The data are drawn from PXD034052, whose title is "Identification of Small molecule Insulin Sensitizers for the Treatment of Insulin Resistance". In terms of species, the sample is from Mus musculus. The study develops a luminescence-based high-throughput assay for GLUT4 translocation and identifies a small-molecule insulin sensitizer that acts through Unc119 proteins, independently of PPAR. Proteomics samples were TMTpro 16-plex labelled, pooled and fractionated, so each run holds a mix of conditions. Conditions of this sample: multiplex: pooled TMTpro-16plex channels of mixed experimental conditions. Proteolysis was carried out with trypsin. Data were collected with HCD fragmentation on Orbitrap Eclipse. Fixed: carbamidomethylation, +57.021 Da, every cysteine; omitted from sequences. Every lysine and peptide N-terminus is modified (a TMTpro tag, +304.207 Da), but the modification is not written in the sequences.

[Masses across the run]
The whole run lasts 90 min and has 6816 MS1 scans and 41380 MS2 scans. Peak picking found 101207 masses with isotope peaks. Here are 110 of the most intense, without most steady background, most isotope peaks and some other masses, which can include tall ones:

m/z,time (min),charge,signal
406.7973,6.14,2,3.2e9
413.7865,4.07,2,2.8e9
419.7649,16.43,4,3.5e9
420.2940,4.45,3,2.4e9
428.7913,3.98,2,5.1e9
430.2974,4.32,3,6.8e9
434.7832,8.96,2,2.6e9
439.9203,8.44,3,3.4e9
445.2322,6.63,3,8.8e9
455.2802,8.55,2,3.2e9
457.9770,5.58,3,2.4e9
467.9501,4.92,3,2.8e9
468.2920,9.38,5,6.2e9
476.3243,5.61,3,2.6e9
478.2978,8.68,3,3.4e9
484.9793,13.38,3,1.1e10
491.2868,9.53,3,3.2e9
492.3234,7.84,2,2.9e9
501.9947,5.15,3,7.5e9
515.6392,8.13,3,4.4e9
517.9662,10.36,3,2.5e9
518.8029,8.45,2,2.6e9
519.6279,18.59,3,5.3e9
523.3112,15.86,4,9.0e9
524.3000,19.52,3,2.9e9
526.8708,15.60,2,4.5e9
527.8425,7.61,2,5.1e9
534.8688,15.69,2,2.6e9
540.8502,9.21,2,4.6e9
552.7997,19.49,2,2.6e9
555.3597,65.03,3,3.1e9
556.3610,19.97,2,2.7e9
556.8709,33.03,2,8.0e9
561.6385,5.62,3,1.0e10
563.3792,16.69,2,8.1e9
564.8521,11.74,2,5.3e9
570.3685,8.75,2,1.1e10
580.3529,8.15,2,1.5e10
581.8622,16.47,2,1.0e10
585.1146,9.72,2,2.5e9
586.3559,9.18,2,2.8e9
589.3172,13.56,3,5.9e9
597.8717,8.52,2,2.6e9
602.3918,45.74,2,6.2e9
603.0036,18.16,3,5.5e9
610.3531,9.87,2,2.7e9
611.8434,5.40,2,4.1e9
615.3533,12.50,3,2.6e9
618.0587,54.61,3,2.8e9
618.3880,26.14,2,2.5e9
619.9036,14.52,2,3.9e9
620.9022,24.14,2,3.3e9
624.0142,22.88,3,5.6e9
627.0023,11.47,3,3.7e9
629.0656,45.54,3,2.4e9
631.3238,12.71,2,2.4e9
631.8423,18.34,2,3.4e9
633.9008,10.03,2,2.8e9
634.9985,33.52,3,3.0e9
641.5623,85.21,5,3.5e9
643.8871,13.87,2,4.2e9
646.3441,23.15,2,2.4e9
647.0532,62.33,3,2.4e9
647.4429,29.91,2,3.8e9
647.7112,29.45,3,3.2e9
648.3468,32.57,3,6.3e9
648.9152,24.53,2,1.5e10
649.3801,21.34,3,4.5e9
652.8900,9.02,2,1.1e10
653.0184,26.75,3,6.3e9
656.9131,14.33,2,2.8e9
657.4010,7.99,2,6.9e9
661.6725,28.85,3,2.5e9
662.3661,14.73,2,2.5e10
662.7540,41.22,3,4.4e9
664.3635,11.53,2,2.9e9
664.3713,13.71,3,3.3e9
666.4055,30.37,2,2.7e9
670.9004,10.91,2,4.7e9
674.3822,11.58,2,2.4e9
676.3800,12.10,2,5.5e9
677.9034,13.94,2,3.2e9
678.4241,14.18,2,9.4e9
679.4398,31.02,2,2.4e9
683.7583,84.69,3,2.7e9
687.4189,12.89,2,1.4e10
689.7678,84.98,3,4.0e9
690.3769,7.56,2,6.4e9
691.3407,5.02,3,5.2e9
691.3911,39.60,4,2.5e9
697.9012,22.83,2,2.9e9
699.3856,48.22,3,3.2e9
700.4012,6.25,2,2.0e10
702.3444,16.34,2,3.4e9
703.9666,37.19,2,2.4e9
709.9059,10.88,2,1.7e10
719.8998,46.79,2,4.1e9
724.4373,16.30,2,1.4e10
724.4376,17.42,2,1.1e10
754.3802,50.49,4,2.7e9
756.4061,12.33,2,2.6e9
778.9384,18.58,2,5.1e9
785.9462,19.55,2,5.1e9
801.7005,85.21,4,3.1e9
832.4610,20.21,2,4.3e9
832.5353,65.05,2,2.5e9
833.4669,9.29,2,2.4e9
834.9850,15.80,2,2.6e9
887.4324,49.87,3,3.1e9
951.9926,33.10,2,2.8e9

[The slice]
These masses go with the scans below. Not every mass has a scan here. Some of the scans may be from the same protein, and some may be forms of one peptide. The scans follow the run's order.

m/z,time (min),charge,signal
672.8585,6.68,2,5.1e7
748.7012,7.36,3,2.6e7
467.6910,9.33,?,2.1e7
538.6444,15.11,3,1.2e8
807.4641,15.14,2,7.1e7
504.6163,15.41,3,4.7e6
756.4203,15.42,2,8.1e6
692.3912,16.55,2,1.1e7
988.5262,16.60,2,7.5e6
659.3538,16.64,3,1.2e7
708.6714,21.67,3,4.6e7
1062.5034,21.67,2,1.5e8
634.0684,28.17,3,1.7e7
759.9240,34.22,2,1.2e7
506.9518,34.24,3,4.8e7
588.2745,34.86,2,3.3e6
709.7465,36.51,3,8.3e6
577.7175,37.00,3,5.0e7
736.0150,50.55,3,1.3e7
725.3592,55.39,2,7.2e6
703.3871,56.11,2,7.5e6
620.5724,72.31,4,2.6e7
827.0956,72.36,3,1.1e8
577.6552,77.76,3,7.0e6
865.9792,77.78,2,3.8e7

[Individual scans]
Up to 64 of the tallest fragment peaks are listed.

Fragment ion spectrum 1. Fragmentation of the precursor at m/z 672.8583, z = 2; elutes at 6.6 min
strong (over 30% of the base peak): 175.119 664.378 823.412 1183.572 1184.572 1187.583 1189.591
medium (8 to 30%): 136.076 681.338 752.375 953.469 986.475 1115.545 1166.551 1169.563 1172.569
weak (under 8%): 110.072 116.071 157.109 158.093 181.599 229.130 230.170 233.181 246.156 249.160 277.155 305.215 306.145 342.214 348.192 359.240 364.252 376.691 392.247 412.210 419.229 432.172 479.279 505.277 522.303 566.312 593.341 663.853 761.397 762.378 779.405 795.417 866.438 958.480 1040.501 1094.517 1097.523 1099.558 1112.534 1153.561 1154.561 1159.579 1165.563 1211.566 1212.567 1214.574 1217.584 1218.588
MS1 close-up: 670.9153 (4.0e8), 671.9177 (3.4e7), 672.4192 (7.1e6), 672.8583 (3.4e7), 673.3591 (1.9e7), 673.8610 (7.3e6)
Matches:
- SSSDAAYLAR, probability 99%
Source protein: 3-ketoacyl-CoA thiolase, mitochondrial (Acaa2, Q8BWT1)
What each peak is: 136.076 -> immonium Y; 157.109 -> y1-18; 158.093 -> y1-17; 175.119 -> y1; 229.130 -> y2-17; 246.156 -> y2; 249.160 -> YL-28 internal; 277.155 -> YL internal; 305.215 -> cleaved tag; 306.145 -> AAY internal; 342.214 -> y3-17; 348.192 -> AYL internal; 359.240 -> y3; 364.252 -> a1; 392.247 -> b1; 419.229 -> AAYL internal; 479.279 -> b2; 505.277 -> y4-17; 522.303 -> y4; 566.312 -> b3; 593.341 -> y5; 663.853 -> prec-18^2+; 664.378 -> y6; 681.338 -> b4; 752.375 -> b5; 761.397 -> y7-18; 762.378 -> y7-17; 779.405 -> y7; 795.417 -> a6; 823.412 -> b6; 866.438 -> y8; 953.469 -> y9; 958.480 -> a7; 986.475 -> b7; 1099.558 -> b8

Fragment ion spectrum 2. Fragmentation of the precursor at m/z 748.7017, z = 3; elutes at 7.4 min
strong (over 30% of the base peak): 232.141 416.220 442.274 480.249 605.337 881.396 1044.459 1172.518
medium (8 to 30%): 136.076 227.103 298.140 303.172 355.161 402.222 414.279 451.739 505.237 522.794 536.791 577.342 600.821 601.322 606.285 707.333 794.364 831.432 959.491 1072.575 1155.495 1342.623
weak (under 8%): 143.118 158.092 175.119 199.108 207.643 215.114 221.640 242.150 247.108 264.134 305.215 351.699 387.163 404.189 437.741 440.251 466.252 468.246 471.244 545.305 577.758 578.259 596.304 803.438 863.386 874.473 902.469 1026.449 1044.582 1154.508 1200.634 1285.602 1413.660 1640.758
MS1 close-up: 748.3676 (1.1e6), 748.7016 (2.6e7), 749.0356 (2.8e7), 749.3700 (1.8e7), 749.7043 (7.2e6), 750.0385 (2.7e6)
Matches:
- HYPEAGIQYSSTTTGDGR, probability 99%
Source protein: NADH dehydrogenase [ubiquinone] 1 alpha subcomplex subunit 10, mitochondrial (Ndufa10, Q99LC3)
What each peak is: 136.076 -> immonium Y; 158.092 -> y1-17; 175.119 -> y1; 199.108 -> PE-28 internal; 215.114 -> y2-17; 221.640 -> b1^2+; 227.103 -> PE internal; 232.141 -> y2; 242.150 -> IQ internal; 298.140 -> PEA internal; 303.172 -> b2^2+; 305.215 -> cleaved tag; 351.699 -> b3^2+; 355.161 -> PEAG internal; 387.163 -> y4-17; 404.189 -> y4; 414.279 -> a1; 416.220 -> b4^2+; 442.274 -> b1; 451.739 -> b5^2+; 468.246 -> PEAGI internal; 471.244 -> b6-18^2+; 480.249 -> b6^2+; 505.237 -> y5; 536.791 -> b7^2+; 577.342 -> a2; 577.758 -> y11-18^2+; 578.259 -> y11-18^2+ iso1; 596.304 -> PEAGIQ internal; 600.821 -> b8^2+; 601.322 -> b8^2+ iso1; 605.337 -> b2; 606.285 -> y6; 707.333 -> y7; 794.364 -> y8; 803.438 -> a4; 831.432 -> b4; 863.386 -> y9-18; 874.473 -> a5; 881.396 -> y9; 902.469 -> b5; 959.491 -> b6; 1026.449 -> y10-18; 1044.459 -> y10; 1044.582 -> a7; 1072.575 -> b7; 1154.508 -> y11-18; 1155.495 -> y11-17; 1172.518 -> y11; 1200.634 -> b8; 1285.602 -> y12; 1342.623 -> y13; 1413.660 -> y14

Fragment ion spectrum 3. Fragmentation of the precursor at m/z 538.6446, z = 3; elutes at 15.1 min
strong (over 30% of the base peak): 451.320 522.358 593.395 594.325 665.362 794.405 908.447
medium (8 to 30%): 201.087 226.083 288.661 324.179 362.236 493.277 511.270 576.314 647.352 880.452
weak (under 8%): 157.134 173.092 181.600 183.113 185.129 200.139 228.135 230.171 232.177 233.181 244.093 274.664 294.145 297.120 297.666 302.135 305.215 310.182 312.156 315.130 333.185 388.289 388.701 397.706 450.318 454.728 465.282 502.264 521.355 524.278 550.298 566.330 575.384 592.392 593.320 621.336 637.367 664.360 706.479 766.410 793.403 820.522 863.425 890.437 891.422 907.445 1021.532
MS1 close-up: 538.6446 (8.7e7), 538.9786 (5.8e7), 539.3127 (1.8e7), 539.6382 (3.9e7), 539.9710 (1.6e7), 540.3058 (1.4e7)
Matches:
- GMTAENLAAK, probability 99%
Source protein: 3-ketoacyl-CoA thiolase, mitochondrial (Acaa2, Q8BWT1)
What each peak is: 157.134 -> LA-28 internal; 173.092 -> TA internal; 185.129 -> LA internal; 200.139 -> NL-28 internal; 201.087 -> AE internal; 226.083 -> EN-18 internal; 228.135 -> NL internal; 244.093 -> EN internal; 297.120 -> AEN-18 internal; 302.135 -> TAE internal; 305.215 -> cleaved tag; 315.130 -> AEN internal; 362.236 -> b1; 451.320 -> y1; 465.282 -> a2; 493.277 -> b2; 522.358 -> y2; 566.330 -> a3; 575.384 -> y3-18; 576.314 -> b3-18; 593.395 -> y3; 594.325 -> b3; 637.367 -> a4; 647.352 -> b4-18; 665.362 -> b4; 706.479 -> y4; 766.410 -> a5; 794.405 -> b5; 820.522 -> y5; 880.452 -> a6; 890.437 -> b6-18; 891.422 -> b6-17; 908.447 -> b6; 1021.532 -> b7

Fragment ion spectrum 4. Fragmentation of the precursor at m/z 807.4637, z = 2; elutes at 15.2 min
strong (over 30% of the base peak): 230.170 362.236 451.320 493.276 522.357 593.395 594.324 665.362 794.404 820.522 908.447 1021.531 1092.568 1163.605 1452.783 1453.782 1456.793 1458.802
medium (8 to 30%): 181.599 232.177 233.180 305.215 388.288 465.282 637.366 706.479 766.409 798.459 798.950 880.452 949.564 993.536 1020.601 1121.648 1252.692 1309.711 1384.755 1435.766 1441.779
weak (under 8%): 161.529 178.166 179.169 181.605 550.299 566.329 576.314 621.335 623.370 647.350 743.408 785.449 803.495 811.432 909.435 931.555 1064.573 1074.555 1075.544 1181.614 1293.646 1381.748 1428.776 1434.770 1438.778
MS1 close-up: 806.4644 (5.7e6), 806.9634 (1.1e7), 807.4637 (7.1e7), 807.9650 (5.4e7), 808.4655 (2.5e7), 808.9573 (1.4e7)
Same neutral mass as scan 3, in a different charge state and at about the same time. Recurring here: scan 3's b5, b6, b7, y1, y2, y3, y4 and y5.
Matches:
- GMTAENLAAK, probability 99%
Source protein: 3-ketoacyl-CoA thiolase, mitochondrial (Acaa2, Q8BWT1)
What each peak is: 305.215 -> cleaved tag; 362.236 -> b1; 451.320 -> y1; 465.282 -> a2; 493.276 -> b2; 522.357 -> y2; 566.329 -> a3; 576.314 -> b3-18; 593.395 -> y3; 594.324 -> b3; 637.366 -> a4; 647.350 -> b4-18; 665.362 -> b4; 706.479 -> y4; 766.409 -> a5; 794.404 -> b5; 798.459 -> prec-18^2+; 798.950 -> prec-17^2+; 803.495 -> y5-17; 820.522 -> y5; 880.452 -> a6; 908.447 -> b6; 931.555 -> y6-18; 949.564 -> y6; 993.536 -> a7; 1020.601 -> y7; 1021.531 -> b7; 1064.573 -> a8; 1074.555 -> b8-18; 1075.544 -> b8-17; 1092.568 -> b8; 1121.648 -> y8; 1163.605 -> b9; 1252.692 -> y9

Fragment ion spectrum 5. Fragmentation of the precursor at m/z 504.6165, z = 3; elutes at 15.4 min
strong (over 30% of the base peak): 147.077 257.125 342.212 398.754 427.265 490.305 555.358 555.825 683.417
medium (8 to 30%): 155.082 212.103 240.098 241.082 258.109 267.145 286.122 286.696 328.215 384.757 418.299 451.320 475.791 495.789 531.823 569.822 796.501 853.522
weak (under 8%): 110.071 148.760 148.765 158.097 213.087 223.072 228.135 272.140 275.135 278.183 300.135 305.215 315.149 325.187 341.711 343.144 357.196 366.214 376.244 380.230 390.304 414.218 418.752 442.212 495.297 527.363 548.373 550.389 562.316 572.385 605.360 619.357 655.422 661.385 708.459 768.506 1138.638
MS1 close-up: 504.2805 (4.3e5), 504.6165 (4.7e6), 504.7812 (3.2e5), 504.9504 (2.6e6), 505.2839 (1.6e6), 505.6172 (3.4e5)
Matches:
- IHQIGPGMVQQ, probability 99%
Source protein: DnaJ homolog subfamily A member 1 (Dnaja1, P63037)
What each peak is: 110.071 -> immonium H; 147.077 -> y1; 155.082 -> GP internal; 212.103 -> GPG internal; 228.135 -> VQ internal; 257.125 -> y2-18; 258.109 -> y2-17; 275.135 -> y2; 278.183 -> b2^2+; 286.122 -> PGM internal; 305.215 -> cleaved tag; 325.187 -> IGPG internal; 342.212 -> b3^2+; 343.144 -> GPGM internal; 390.304 -> a1; 398.754 -> b4^2+; 418.299 -> b1; 418.752 -> b5-17^2+; 427.265 -> b5^2+; 475.791 -> b6^2+; 495.297 -> b7-18^2+; 495.789 -> b7-17^2+; 527.363 -> a2; 555.358 -> b2; 569.822 -> b8^2+; 619.357 -> b9^2+; 655.422 -> a3; 683.417 -> b3; 768.506 -> a4; 796.501 -> b4; 853.522 -> b5; 1138.638 -> b8

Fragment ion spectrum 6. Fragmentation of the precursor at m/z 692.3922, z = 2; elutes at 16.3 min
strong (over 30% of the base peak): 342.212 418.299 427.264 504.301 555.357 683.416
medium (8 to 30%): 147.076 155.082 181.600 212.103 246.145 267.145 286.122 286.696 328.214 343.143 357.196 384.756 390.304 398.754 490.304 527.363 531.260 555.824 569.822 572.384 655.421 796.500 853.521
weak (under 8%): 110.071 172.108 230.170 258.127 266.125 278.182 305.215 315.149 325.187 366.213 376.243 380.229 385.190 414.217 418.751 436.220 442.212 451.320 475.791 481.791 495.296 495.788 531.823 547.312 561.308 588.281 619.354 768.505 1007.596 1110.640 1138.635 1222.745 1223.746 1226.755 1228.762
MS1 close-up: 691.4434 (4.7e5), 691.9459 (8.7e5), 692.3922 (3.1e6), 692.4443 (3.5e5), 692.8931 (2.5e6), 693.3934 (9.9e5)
Compared with scan 5, this peptide measures about 128.06 Da lighter. Recurring here: that scan's b4, b5, b5^2+, b6^2+, b8, b8^2+, b9^2+ and y1.
Matches:
- IHQIGPGMVQ, probability 99%
Source protein: DnaJ homolog subfamily A member 1 (Dnaja1, P63037)
What each peak is: 110.071 -> immonium H; 147.076 -> y1; 155.082 -> GP internal; 212.103 -> GPG internal; 246.145 -> y2; 266.125 -> HQ internal; 286.122 -> PGM internal; 305.215 -> cleaved tag; 325.187 -> IGPG internal; 343.143 -> GPGM internal; 385.190 -> PGMV internal; 390.304 -> a1; 418.299 -> b1; 418.751 -> b5-17^2+; 427.264 -> b5^2+; 475.791 -> b6^2+; 495.296 -> b7-18^2+; 495.788 -> b7-17^2+; 504.301 -> b7^2+; 527.363 -> a2; 531.260 -> y5; 555.357 -> b2; 561.308 -> b8-17^2+; 569.822 -> b8^2+; 588.281 -> y6; 619.354 -> b9^2+; 655.421 -> a3; 683.416 -> b3; 768.505 -> a4; 796.500 -> b4; 853.521 -> b5; 1007.596 -> b7; 1110.640 -> a8; 1138.635 -> b8

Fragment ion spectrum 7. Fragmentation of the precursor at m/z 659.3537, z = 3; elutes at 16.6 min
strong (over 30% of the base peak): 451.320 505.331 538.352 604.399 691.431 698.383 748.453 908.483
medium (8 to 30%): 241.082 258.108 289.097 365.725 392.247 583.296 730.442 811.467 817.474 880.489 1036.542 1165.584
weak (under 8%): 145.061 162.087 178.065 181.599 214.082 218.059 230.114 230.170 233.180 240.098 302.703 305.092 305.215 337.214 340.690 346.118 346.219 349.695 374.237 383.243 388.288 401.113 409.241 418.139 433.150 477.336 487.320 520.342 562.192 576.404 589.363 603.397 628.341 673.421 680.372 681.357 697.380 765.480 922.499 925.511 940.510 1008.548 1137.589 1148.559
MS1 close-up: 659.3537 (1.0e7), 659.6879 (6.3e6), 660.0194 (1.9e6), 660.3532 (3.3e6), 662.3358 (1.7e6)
Matches:
- SIVSGCQEICSK, probability 99%
Source protein: 3-ketoacyl-CoA thiolase, mitochondrial (Acaa2, Q8BWT1)
What each peak is: 145.061 -> SG internal; 218.059 -> GC internal; 230.114 -> QE-28 internal; 240.098 -> QE-18 internal; 258.108 -> QE internal; 289.097 -> CQ internal; 305.092 -> SGC internal; 305.215 -> cleaved tag; 340.690 -> y3-18^2+; 346.118 -> GCQ internal; 349.695 -> y3^2+; 392.247 -> b1; 418.139 -> CQE internal; 433.150 -> SGCQ internal; 451.320 -> y1; 477.336 -> a2; 487.320 -> b2-18; 505.331 -> b2; 520.342 -> y2-18; 538.352 -> y2; 576.404 -> a3; 604.399 -> b3; 673.421 -> b4-18; 680.372 -> y3-18; 681.357 -> y3-17; 691.431 -> b4; 698.383 -> y3; 730.442 -> b5-18; 748.453 -> b5; 811.467 -> y4; 880.489 -> a6; 908.483 -> b6; 922.499 -> y5-18; 940.510 -> y5; 1008.548 -> a7; 1036.542 -> b7; 1137.589 -> a8; 1148.559 -> b8-17; 1165.584 -> b8

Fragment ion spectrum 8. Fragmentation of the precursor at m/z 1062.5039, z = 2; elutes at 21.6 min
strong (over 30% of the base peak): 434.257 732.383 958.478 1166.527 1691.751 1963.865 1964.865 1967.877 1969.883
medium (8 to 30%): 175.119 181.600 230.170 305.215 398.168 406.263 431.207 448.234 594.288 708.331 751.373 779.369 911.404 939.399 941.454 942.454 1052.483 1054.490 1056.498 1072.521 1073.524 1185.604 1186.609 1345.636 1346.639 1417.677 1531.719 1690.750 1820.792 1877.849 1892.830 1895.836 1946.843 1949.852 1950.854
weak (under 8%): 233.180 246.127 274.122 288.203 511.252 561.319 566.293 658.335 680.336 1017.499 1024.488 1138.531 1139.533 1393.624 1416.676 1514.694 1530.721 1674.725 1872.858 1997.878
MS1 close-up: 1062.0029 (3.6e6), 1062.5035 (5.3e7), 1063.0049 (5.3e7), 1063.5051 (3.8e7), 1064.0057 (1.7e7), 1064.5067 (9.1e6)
Matches:
- ECNACLNPEGNLCIR, probability 99%
Source protein: All-trans-retinol dehydrogenase [NAD(+)] ADH7 (Adh7, Q64437)
What each peak is: 175.119 -> y1; 246.127 -> CL-28 internal; 274.122 -> CL internal; 288.203 -> y2; 305.215 -> cleaved tag; 398.168 -> NPEG internal; 406.263 -> a1; 434.257 -> b1; 448.234 -> y3; 511.252 -> PEGNL internal; 561.319 -> y4; 566.293 -> a2; 594.288 -> b2; 658.335 -> y5-17; 680.336 -> a3; 708.331 -> b3; 732.383 -> y6; 751.373 -> a4; 779.369 -> b4; 911.404 -> a5; 939.399 -> b5; 941.454 -> y8-17; 942.454 -> y8-17 iso1; 958.478 -> y8; 1024.488 -> a6; 1052.483 -> b6; 1072.521 -> y9; 1073.524 -> y9 iso1; 1138.531 -> a7; 1139.533 -> a7 iso1; 1166.527 -> b7; 1185.604 -> y10; 1186.609 -> y10 iso1; 1345.636 -> y11; 1416.676 -> y12; 1530.721 -> y13; 1690.750 -> y14

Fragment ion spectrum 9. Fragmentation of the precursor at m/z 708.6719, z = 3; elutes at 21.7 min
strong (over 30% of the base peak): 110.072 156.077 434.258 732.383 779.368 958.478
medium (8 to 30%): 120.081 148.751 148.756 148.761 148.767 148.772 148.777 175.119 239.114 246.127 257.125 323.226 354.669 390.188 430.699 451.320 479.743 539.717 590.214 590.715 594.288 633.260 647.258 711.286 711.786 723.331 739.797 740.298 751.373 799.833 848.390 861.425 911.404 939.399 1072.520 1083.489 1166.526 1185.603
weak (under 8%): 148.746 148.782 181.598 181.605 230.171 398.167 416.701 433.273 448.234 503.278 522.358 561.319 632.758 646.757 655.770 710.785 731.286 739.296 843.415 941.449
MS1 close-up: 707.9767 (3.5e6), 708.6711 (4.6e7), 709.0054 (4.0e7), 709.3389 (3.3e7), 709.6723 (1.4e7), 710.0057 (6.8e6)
The same neutral mass as scan 8, at another charge and at about the same time. Recurring here: that scan's b7, y1, y3, y4, y6, y8, y9 and y10.
Matches:
- ECNACLNPEGNLCIR, probability 99%
Source protein: All-trans-retinol dehydrogenase [NAD(+)] ADH7 (Adh7, Q64437)
What each peak is: 175.119 -> y1; 398.167 -> NPEG internal; 434.258 -> b1; 448.234 -> y3; 479.743 -> y8^2+; 561.319 -> y4; 594.288 -> b2; 732.383 -> y6; 751.373 -> a4; 779.368 -> b4; 843.415 -> y7-18; 861.425 -> y7; 911.404 -> a5; 939.399 -> b5; 941.449 -> y8-17; 958.478 -> y8; 1072.520 -> y9; 1166.526 -> b7; 1185.603 -> y10

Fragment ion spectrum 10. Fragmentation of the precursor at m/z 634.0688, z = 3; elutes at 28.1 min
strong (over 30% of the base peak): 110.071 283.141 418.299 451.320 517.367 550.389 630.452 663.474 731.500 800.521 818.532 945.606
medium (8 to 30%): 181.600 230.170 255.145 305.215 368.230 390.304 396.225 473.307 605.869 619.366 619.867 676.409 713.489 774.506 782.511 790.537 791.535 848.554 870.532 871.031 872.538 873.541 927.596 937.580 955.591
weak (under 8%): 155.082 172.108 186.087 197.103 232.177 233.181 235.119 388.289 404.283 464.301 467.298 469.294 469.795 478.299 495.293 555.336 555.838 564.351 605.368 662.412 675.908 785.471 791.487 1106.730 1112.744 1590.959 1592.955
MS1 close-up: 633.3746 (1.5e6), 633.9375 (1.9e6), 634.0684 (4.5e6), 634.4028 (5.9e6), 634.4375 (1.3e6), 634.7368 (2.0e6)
Matches:
- IVITSHPGQIVK, probability 99%
Source protein: DnaJ homolog subfamily A member 1 (Dnaja1, P63037)
What each peak is: 110.071 -> immonium H; 155.082 -> PG internal; 186.087 -> GQ internal; 235.119 -> HP internal; 283.141 -> PGQ internal; 305.215 -> cleaved tag; 390.304 -> a1; 396.225 -> PGQI internal; 418.299 -> b1; 451.320 -> y1; 469.294 -> b6-18^2+; 473.307 -> y6^2+; 478.299 -> b6^2+; 495.293 -> PGQIV internal; 517.367 -> b2; 550.389 -> y2; 555.336 -> b8^2+; 555.838 -> b8^2+ iso1; 619.366 -> b9^2+; 619.867 -> b9^2+ iso1; 630.452 -> b3; 663.474 -> y3; 675.908 -> b10^2+; 676.409 -> b10^2+ iso1; 713.489 -> b4-18; 731.500 -> b4; 774.506 -> y4-17; 790.537 -> a5; 791.535 -> y4; 800.521 -> b5-18; 818.532 -> b5; 848.554 -> y5; 927.596 -> a6; 937.580 -> b6-18; 945.606 -> y6; 955.591 -> b6

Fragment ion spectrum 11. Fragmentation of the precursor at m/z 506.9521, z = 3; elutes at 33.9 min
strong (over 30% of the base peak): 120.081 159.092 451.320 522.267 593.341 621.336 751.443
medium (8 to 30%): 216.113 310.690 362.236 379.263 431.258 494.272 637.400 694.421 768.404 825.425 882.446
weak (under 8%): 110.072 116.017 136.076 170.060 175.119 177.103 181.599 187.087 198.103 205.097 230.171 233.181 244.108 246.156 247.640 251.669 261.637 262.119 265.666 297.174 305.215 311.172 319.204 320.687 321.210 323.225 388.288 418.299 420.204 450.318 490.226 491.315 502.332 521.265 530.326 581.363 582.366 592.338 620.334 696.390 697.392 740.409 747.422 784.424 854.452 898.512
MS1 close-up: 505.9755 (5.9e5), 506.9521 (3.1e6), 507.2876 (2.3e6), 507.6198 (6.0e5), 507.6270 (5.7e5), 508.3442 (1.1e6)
Matches:
- GCVFGGWK, probability 99%
Source protein: All-trans-retinol dehydrogenase [NAD(+)] ADH7 (Adh7, Q64437)
What each peak is: 120.081 -> immonium F; 159.092 -> immonium W; 177.103 -> FG-28 internal; 205.097 -> FG internal; 216.113 -> GW-28 internal; 244.108 -> GW internal; 262.119 -> FGG internal; 305.215 -> cleaved tag; 310.690 -> y2-17^2+; 319.204 -> y2^2+; 362.236 -> b1; 451.320 -> y1; 494.272 -> a2; 522.267 -> b2; 593.341 -> a3; 621.336 -> b3; 637.400 -> y2; 694.421 -> y3; 740.409 -> a4; 751.443 -> y4; 768.404 -> b4; 825.425 -> b5; 854.452 -> a6; 882.446 -> b6; 898.512 -> y5

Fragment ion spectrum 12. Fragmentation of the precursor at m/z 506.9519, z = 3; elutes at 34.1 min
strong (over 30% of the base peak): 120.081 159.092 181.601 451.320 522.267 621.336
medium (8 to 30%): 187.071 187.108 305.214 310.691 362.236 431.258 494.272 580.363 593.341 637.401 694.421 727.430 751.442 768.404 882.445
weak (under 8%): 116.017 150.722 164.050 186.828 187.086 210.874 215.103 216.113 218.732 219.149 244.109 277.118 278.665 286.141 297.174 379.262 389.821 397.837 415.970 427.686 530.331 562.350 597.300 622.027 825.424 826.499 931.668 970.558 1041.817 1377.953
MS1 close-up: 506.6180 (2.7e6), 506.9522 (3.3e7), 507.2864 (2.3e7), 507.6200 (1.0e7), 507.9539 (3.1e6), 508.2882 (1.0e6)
The same precursor as scan 11 and at about the same time. The peaks in common include that scan's b3, b4, b5, b6, y1, y2, y3 and y4.
Matches:
- GCVFGGWK, probability 99%
Source protein: All-trans-retinol dehydrogenase [NAD(+)] ADH7 (Adh7, Q64437)
What each peak is: 120.081 -> immonium F; 159.092 -> immonium W; 216.113 -> GW-28 internal; 244.109 -> GW internal; 305.214 -> cleaved tag; 310.691 -> y2-17^2+; 362.236 -> b1; 451.320 -> y1; 494.272 -> a2; 522.267 -> b2; 593.341 -> a3; 621.336 -> b3; 637.401 -> y2; 694.421 -> y3; 751.442 -> y4; 768.404 -> b4; 825.424 -> b5; 882.445 -> b6

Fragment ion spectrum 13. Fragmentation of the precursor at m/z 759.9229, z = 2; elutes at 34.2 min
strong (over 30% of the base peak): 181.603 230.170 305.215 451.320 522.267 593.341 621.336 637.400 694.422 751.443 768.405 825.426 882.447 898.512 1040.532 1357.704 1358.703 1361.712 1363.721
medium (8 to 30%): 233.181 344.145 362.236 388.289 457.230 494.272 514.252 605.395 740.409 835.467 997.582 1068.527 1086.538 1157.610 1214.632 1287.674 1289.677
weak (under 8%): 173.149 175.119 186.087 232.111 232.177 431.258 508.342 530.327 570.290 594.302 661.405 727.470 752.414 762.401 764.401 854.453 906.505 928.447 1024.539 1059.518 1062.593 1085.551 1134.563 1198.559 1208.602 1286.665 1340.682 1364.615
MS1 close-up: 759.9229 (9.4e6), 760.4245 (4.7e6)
Same neutral mass as scan 12, in a different charge state and at about the same time. Shared peaks include that scan's b3, b4, b5, b6, y1, y2, y3 and y4.
Matches:
- GCVFGGWK, probability 99%
Source protein: All-trans-retinol dehydrogenase [NAD(+)] ADH7 (Adh7, Q64437)
What each peak is: 305.215 -> cleaved tag; 362.236 -> b1; 451.320 -> y1; 494.272 -> a2; 522.267 -> b2; 593.341 -> a3; 621.336 -> b3; 637.400 -> y2; 694.422 -> y3; 740.409 -> a4; 751.443 -> y4; 768.405 -> b4; 825.426 -> b5; 854.453 -> a6; 882.447 -> b6; 898.512 -> y5; 997.582 -> y6; 1040.532 -> a7; 1068.527 -> b7; 1157.610 -> y7

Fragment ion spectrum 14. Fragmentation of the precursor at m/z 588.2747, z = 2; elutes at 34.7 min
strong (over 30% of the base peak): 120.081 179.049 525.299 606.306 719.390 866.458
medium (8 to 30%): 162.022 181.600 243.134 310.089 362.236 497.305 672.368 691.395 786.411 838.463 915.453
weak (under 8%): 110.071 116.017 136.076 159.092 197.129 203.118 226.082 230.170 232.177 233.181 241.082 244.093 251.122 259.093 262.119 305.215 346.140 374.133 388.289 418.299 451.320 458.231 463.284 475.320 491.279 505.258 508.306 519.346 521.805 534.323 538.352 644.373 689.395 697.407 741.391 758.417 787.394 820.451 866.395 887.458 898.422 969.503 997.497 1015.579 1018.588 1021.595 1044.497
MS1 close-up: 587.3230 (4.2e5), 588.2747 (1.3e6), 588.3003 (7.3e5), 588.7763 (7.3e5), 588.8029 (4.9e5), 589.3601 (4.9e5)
Matches:
- GEDLFMC, probability 98%
Source protein: DnaJ homolog subfamily A member 1 (Dnaja1, P63037)
What each peak is: 120.081 -> immonium F; 179.049 -> y1; 305.215 -> cleaved tag; 310.089 -> y2; 362.236 -> b1; 463.284 -> a2; 491.279 -> b2; 606.306 -> b3; 691.395 -> a4; 719.390 -> b4; 838.463 -> a5; 866.458 -> b5; 969.503 -> a6; 997.497 -> b6

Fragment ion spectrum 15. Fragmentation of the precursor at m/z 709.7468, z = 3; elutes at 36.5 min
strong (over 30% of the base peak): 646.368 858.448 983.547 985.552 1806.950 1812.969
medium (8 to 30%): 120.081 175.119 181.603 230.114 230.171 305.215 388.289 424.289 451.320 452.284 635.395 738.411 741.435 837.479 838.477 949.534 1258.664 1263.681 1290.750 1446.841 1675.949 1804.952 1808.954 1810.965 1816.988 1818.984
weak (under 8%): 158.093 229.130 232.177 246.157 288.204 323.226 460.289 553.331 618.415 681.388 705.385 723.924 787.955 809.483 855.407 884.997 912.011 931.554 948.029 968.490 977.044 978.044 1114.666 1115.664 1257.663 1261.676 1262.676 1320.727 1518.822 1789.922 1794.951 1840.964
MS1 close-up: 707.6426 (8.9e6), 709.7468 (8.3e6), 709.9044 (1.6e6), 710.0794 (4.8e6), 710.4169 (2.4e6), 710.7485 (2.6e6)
Matches:
- FTQGVKPDWTIAR, probability 99%
Source protein: m-AAA protease-interacting protein 1, mitochondrial (Maip1, Q8BHE8)
What each peak is: 120.081 -> immonium F; 158.093 -> y1-17; 175.119 -> y1; 229.130 -> y2-17; 230.114 -> TQ internal; 246.157 -> y2; 305.215 -> cleaved tag; 424.289 -> a1; 452.284 -> b1; 460.289 -> y4; 553.331 -> b2; 635.395 -> b6^2+; 646.368 -> y5; 681.388 -> b3; 723.924 -> y10^2+; 738.411 -> b4; 741.435 -> b8^2+; 787.955 -> y11^2+; 809.483 -> a5; 837.479 -> b5; 838.477 -> y12^2+; 858.448 -> y7; 884.997 -> b10^2+; 1290.750 -> y8; 1446.841 -> y10; 1675.949 -> y12

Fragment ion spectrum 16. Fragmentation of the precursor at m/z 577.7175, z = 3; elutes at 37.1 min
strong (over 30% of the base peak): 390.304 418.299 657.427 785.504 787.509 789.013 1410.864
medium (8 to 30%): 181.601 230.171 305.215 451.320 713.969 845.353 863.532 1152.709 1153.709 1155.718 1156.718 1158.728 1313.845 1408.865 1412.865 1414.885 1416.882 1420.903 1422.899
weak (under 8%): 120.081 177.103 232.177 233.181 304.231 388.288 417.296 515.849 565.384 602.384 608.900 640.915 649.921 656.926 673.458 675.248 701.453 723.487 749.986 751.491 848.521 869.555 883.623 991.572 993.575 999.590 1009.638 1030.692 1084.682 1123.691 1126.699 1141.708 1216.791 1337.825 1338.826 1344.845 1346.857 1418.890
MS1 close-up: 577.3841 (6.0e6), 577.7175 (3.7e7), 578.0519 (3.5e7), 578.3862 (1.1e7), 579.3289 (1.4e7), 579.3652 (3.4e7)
Matches:
- LPSVFKK, probability 98%
Source protein: 3-ketoacyl-CoA thiolase, mitochondrial (Acaa2, Q8BWT1)
What each peak is: 120.081 -> immonium F; 305.215 -> cleaved tag; 390.304 -> a1; 418.299 -> b1; 451.320 -> y1; 515.849 -> y3^2+; 565.384 -> y4^2+; 602.384 -> b3; 608.900 -> y5^2+; 640.915 -> b6^2+; 657.427 -> y6^2+; 673.458 -> a4; 701.453 -> b4; 848.521 -> b5; 863.532 -> PSVFK internal; 883.623 -> y2; 1030.692 -> y3; 1216.791 -> y5; 1313.845 -> y6

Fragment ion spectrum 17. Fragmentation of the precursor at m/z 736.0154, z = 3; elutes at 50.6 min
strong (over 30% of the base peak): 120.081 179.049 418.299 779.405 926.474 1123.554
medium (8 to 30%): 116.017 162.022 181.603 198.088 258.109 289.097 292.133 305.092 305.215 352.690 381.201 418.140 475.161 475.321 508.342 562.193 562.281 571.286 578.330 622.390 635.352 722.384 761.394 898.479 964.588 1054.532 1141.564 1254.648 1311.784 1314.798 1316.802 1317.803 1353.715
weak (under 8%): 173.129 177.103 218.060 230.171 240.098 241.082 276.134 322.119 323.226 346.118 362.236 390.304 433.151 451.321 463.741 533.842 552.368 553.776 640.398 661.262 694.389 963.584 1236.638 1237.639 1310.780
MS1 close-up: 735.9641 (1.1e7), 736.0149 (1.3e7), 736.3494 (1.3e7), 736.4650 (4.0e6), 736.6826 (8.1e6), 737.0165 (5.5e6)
Matches:
- LCGSGFQSIVSGCQEIC, probability 99%
Source protein: 3-ketoacyl-CoA thiolase, mitochondrial (Acaa2, Q8BWT1)
What each peak is: 120.081 -> immonium F; 179.049 -> y1; 218.060 -> CG internal; 240.098 -> QE-18 internal; 258.109 -> QE internal; 276.134 -> FQ internal; 289.097 -> CQ internal; 292.133 -> y2; 305.092 -> CGS internal; 305.215 -> cleaved tag; 346.118 -> GCQ internal; 390.304 -> a1; 418.140 -> CQE internal; 418.299 -> b1; 433.151 -> SGCQ internal; 475.161 -> GCQE internal; 578.330 -> b2; 635.352 -> b3; 694.389 -> a4; 722.384 -> b4; 761.394 -> b5-18; 779.405 -> b5; 898.479 -> a6; 926.474 -> b6; 1054.532 -> b7; 1123.554 -> b8-18; 1141.564 -> b8; 1236.638 -> b9-18; 1237.639 -> b9-18 iso1; 1254.648 -> b9; 1353.715 -> b10

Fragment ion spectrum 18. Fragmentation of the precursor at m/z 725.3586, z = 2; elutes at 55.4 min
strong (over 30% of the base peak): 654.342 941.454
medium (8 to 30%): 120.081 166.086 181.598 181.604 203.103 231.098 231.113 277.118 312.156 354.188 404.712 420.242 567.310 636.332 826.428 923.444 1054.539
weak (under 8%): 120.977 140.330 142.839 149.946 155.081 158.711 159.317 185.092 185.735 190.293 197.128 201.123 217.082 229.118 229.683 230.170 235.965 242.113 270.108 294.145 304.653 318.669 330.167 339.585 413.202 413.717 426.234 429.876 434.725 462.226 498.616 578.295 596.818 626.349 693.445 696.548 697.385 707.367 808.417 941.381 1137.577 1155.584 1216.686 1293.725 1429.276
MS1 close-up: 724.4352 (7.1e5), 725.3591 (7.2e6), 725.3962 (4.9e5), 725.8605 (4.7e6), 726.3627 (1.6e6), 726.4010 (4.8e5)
Matches:
- DFSATDLTEF, probability 99%
Source protein: 3-ketoacyl-CoA thiolase, mitochondrial (Acaa2, Q8BWT1)
What each peak is: 120.081 -> immonium F; 166.086 -> y1; 201.123 -> DL-28 internal; 203.103 -> TE-28 internal; 217.082 -> TD internal; 229.118 -> DL internal; 231.098 -> TE internal; 277.118 -> y2-18; 312.156 -> TDL-18 internal; 330.167 -> TDL internal; 420.242 -> b1; 567.310 -> b2; 626.349 -> a3; 636.332 -> b3-18; 654.342 -> b3; 707.367 -> b4-18; 808.417 -> b5-18; 826.428 -> b5; 923.444 -> b6-18; 941.454 -> b6; 1054.539 -> b7; 1137.577 -> b8-18; 1155.584 -> b8

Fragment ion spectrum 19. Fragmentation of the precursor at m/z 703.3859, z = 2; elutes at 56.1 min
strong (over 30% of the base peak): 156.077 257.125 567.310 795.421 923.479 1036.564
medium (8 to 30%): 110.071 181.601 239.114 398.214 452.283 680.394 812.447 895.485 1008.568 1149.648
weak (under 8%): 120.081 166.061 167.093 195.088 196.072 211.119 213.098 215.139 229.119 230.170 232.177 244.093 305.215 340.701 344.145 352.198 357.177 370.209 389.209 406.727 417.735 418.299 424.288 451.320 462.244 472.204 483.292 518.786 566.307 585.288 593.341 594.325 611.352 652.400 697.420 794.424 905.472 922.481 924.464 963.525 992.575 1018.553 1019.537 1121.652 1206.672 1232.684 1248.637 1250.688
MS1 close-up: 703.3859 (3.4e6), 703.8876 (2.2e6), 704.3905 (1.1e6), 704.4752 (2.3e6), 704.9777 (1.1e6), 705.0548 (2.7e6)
Matches:
- FDLDQLITH, probability 99%
Source protein: All-trans-retinol dehydrogenase [NAD(+)] ADH7 (Adh7, Q64437)
What each peak is: 110.071 -> immonium H; 120.081 -> immonium F; 156.077 -> y1; 215.139 -> IT internal; 229.119 -> DL internal; 239.114 -> y2-18; 244.093 -> DQ internal; 257.125 -> y2; 305.215 -> cleaved tag; 344.145 -> DLD internal; 352.198 -> y3-18; 357.177 -> LDQ internal; 370.209 -> y3; 424.288 -> a1; 452.283 -> b1; 472.204 -> DLDQ internal; 483.292 -> y4; 567.310 -> b2; 593.341 -> y5-18; 594.325 -> y5-17; 611.352 -> y5; 652.400 -> a3; 680.394 -> b3; 795.421 -> b4; 895.485 -> a5; 905.472 -> b5-18; 923.479 -> b5; 1008.568 -> a6; 1018.553 -> b6-18; 1019.537 -> b6-17; 1036.564 -> b6; 1121.652 -> a7; 1149.648 -> b7; 1232.684 -> b8-18; 1250.688 -> b8

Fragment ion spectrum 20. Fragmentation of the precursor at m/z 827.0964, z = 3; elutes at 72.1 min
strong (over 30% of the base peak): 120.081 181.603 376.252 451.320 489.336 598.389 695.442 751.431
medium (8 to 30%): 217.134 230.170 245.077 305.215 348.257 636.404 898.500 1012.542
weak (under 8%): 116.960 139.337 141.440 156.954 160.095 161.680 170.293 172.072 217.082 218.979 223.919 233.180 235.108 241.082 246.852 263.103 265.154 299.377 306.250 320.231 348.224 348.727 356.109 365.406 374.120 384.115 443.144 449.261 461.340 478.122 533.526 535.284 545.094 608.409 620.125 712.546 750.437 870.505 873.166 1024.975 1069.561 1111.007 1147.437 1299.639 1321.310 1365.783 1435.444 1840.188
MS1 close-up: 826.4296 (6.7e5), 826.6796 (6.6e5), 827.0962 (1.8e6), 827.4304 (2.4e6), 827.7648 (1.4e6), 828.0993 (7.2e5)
Matches:
- ALFDFNGNDEEDLPFK, probability 99%
Source protein: Adapter molecule crk (Crk, Q64010)
What each peak is: 120.081 -> immonium F; 172.072 -> NG internal; 217.082 -> DE-28 internal; 235.108 -> FD-28 internal; 245.077 -> DE internal; 263.103 -> FD internal; 305.215 -> cleaved tag; 348.224 -> y3^2+; 348.257 -> a1; 356.109 -> DEE-18 internal; 374.120 -> DEE internal; 376.252 -> b1; 451.320 -> y1; 461.340 -> a2; 489.336 -> b2; 598.389 -> y2; 608.409 -> a3; 636.404 -> b3; 695.442 -> y3; 751.431 -> b4; 870.505 -> a5; 898.500 -> b5; 1012.542 -> b6; 1069.561 -> b7

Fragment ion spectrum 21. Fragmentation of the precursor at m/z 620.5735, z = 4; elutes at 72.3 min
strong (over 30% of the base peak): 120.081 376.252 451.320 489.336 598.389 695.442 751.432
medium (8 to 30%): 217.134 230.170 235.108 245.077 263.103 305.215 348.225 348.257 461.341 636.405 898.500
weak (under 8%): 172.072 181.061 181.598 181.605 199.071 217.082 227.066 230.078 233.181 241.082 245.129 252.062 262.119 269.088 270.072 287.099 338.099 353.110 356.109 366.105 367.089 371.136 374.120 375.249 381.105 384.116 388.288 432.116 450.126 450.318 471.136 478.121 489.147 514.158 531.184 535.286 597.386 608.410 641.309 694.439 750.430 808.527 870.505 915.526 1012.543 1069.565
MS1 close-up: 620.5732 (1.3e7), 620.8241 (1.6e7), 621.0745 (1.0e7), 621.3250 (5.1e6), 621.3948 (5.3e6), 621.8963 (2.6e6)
The same neutral mass as scan 20, in a different charge state and at about the same time. Shared peaks include that scan's b4, b5, b6, b7, y1, y2, y3 and y3^2+.
Matches:
- ALFDFNGNDEEDLPFK, probability 99%
Source protein: Adapter molecule crk (Crk, Q64010)
What each peak is: 120.081 -> immonium F; 172.072 -> NG internal; 217.082 -> DE-28 internal; 217.134 -> PF-28 internal; 227.066 -> DE-18 internal; 230.078 -> ND internal; 235.108 -> FD-28 internal; 245.077 -> DE internal; 245.129 -> PF internal; 262.119 -> FN internal; 263.103 -> FD internal; 287.099 -> GND internal; 305.215 -> cleaved tag; 348.225 -> y3^2+; 348.257 -> a1; 356.109 -> DEE-18 internal; 374.120 -> DEE internal; 376.252 -> b1; 451.320 -> y1; 461.341 -> a2; 489.147 -> DEED internal; 489.336 -> b2; 598.389 -> y2; 608.410 -> a3; 636.405 -> b3; 695.442 -> y3; 751.432 -> b4; 808.527 -> y4; 870.505 -> a5; 898.500 -> b5; 1012.543 -> b6; 1069.565 -> b7

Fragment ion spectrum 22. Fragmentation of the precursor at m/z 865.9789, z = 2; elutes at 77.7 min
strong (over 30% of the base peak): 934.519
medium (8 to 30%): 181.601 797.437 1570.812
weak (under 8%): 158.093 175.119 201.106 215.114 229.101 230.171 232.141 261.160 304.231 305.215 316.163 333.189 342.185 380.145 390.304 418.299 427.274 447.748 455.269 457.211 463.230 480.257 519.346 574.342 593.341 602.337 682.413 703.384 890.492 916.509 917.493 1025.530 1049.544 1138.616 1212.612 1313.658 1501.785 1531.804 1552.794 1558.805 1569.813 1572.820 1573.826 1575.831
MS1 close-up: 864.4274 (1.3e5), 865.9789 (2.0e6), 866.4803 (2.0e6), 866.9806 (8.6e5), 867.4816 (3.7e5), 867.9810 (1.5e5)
Matches:
- LTYDPMLLFTGR, probability 99%
Source protein: All-trans-retinol dehydrogenase [NAD(+)] ADH7 (Adh7, Q64437)
What each peak is: 158.093 -> y1-17; 175.119 -> y1; 201.106 -> PM-28 internal; 215.114 -> y2-17; 229.101 -> PM internal; 232.141 -> y2; 261.160 -> LF internal; 305.215 -> cleaved tag; 316.163 -> y3-17; 333.189 -> y3; 342.185 -> PML internal; 380.145 -> TYD internal; 390.304 -> a1; 418.299 -> b1; 455.269 -> PMLL internal; 457.211 -> DPML internal; 463.230 -> y4-17; 480.257 -> y4; 519.346 -> b2; 593.341 -> y5; 602.337 -> PMLLF internal; 682.413 -> b3; 703.384 -> PMLLFT internal; 797.437 -> b4; 916.509 -> y8-18; 917.493 -> y8-17; 934.519 -> y8; 1025.530 -> b6; 1049.544 -> y9; 1138.616 -> b7; 1212.612 -> y10; 1313.658 -> y11

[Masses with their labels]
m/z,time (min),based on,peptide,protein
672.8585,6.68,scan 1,SSSDAAYLAR,Acaa2
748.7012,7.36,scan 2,HYPEAGIQYSSTTTGDGR,Ndufa10
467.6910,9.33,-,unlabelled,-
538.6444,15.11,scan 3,GMTAENLAAK,Acaa2
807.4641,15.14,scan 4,GMTAENLAAK,Acaa2
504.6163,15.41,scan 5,IHQIGPGMVQQ,Dnaja1
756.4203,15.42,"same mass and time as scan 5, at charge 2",IHQIGPGMVQQ,Dnaja1
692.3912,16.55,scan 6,IHQIGPGMVQ,Dnaja1
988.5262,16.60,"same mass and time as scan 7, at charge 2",SIVSGCQEICSK,Acaa2
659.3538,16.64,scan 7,SIVSGCQEICSK,Acaa2
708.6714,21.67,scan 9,ECNACLNPEGNLCIR,Adh7
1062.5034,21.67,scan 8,ECNACLNPEGNLCIR,Adh7
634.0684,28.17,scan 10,IVITSHPGQIVK,Dnaja1
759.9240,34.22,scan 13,GCVFGGWK,Adh7
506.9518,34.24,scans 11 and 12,GCVFGGWK,Adh7
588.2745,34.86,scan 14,GEDLFMC,Dnaja1
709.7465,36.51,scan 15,FTQGVKPDWTIAR,Maip1
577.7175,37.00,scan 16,LPSVFKK,Acaa2
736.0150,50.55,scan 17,LCGSGFQSIVSGCQEIC,Acaa2
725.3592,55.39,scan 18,DFSATDLTEF,Acaa2
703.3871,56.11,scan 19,FDLDQLITH,Adh7
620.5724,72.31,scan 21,ALFDFNGNDEEDLPFK,Crk
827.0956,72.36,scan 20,ALFDFNGNDEEDLPFK,Crk
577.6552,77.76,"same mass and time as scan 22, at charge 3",LTYDPMLLFTGR,Adh7
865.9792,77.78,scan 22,LTYDPMLLFTGR,Adh7

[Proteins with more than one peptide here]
- Scans 1, 3, 4, 7, 16, 17 and 18: 6 peptides of 3-ketoacyl-CoA thiolase, mitochondrial (Acaa2, Q8BWT1). These scans cover residues 26-35, 62-71, 91-109, 162-171 and 235-241 of its 397 residues.
- Scans 5, 6, 10 and 14: 4 peptides of DnaJ homolog subfamily A member 1 (Dnaja1, P63037). These scans cover residues 162-172, 255-261 and 285-296 of its 397 residues.
- Scans 8, 9, 11, 12, 13, 19 and 22: 4 peptides of All-trans-retinol dehydrogenase [NAD(+)] ADH7 (Adh7, Q64437). These scans cover residues 100-114, 301-312, 316-323 and 340-348 of its 374 residues.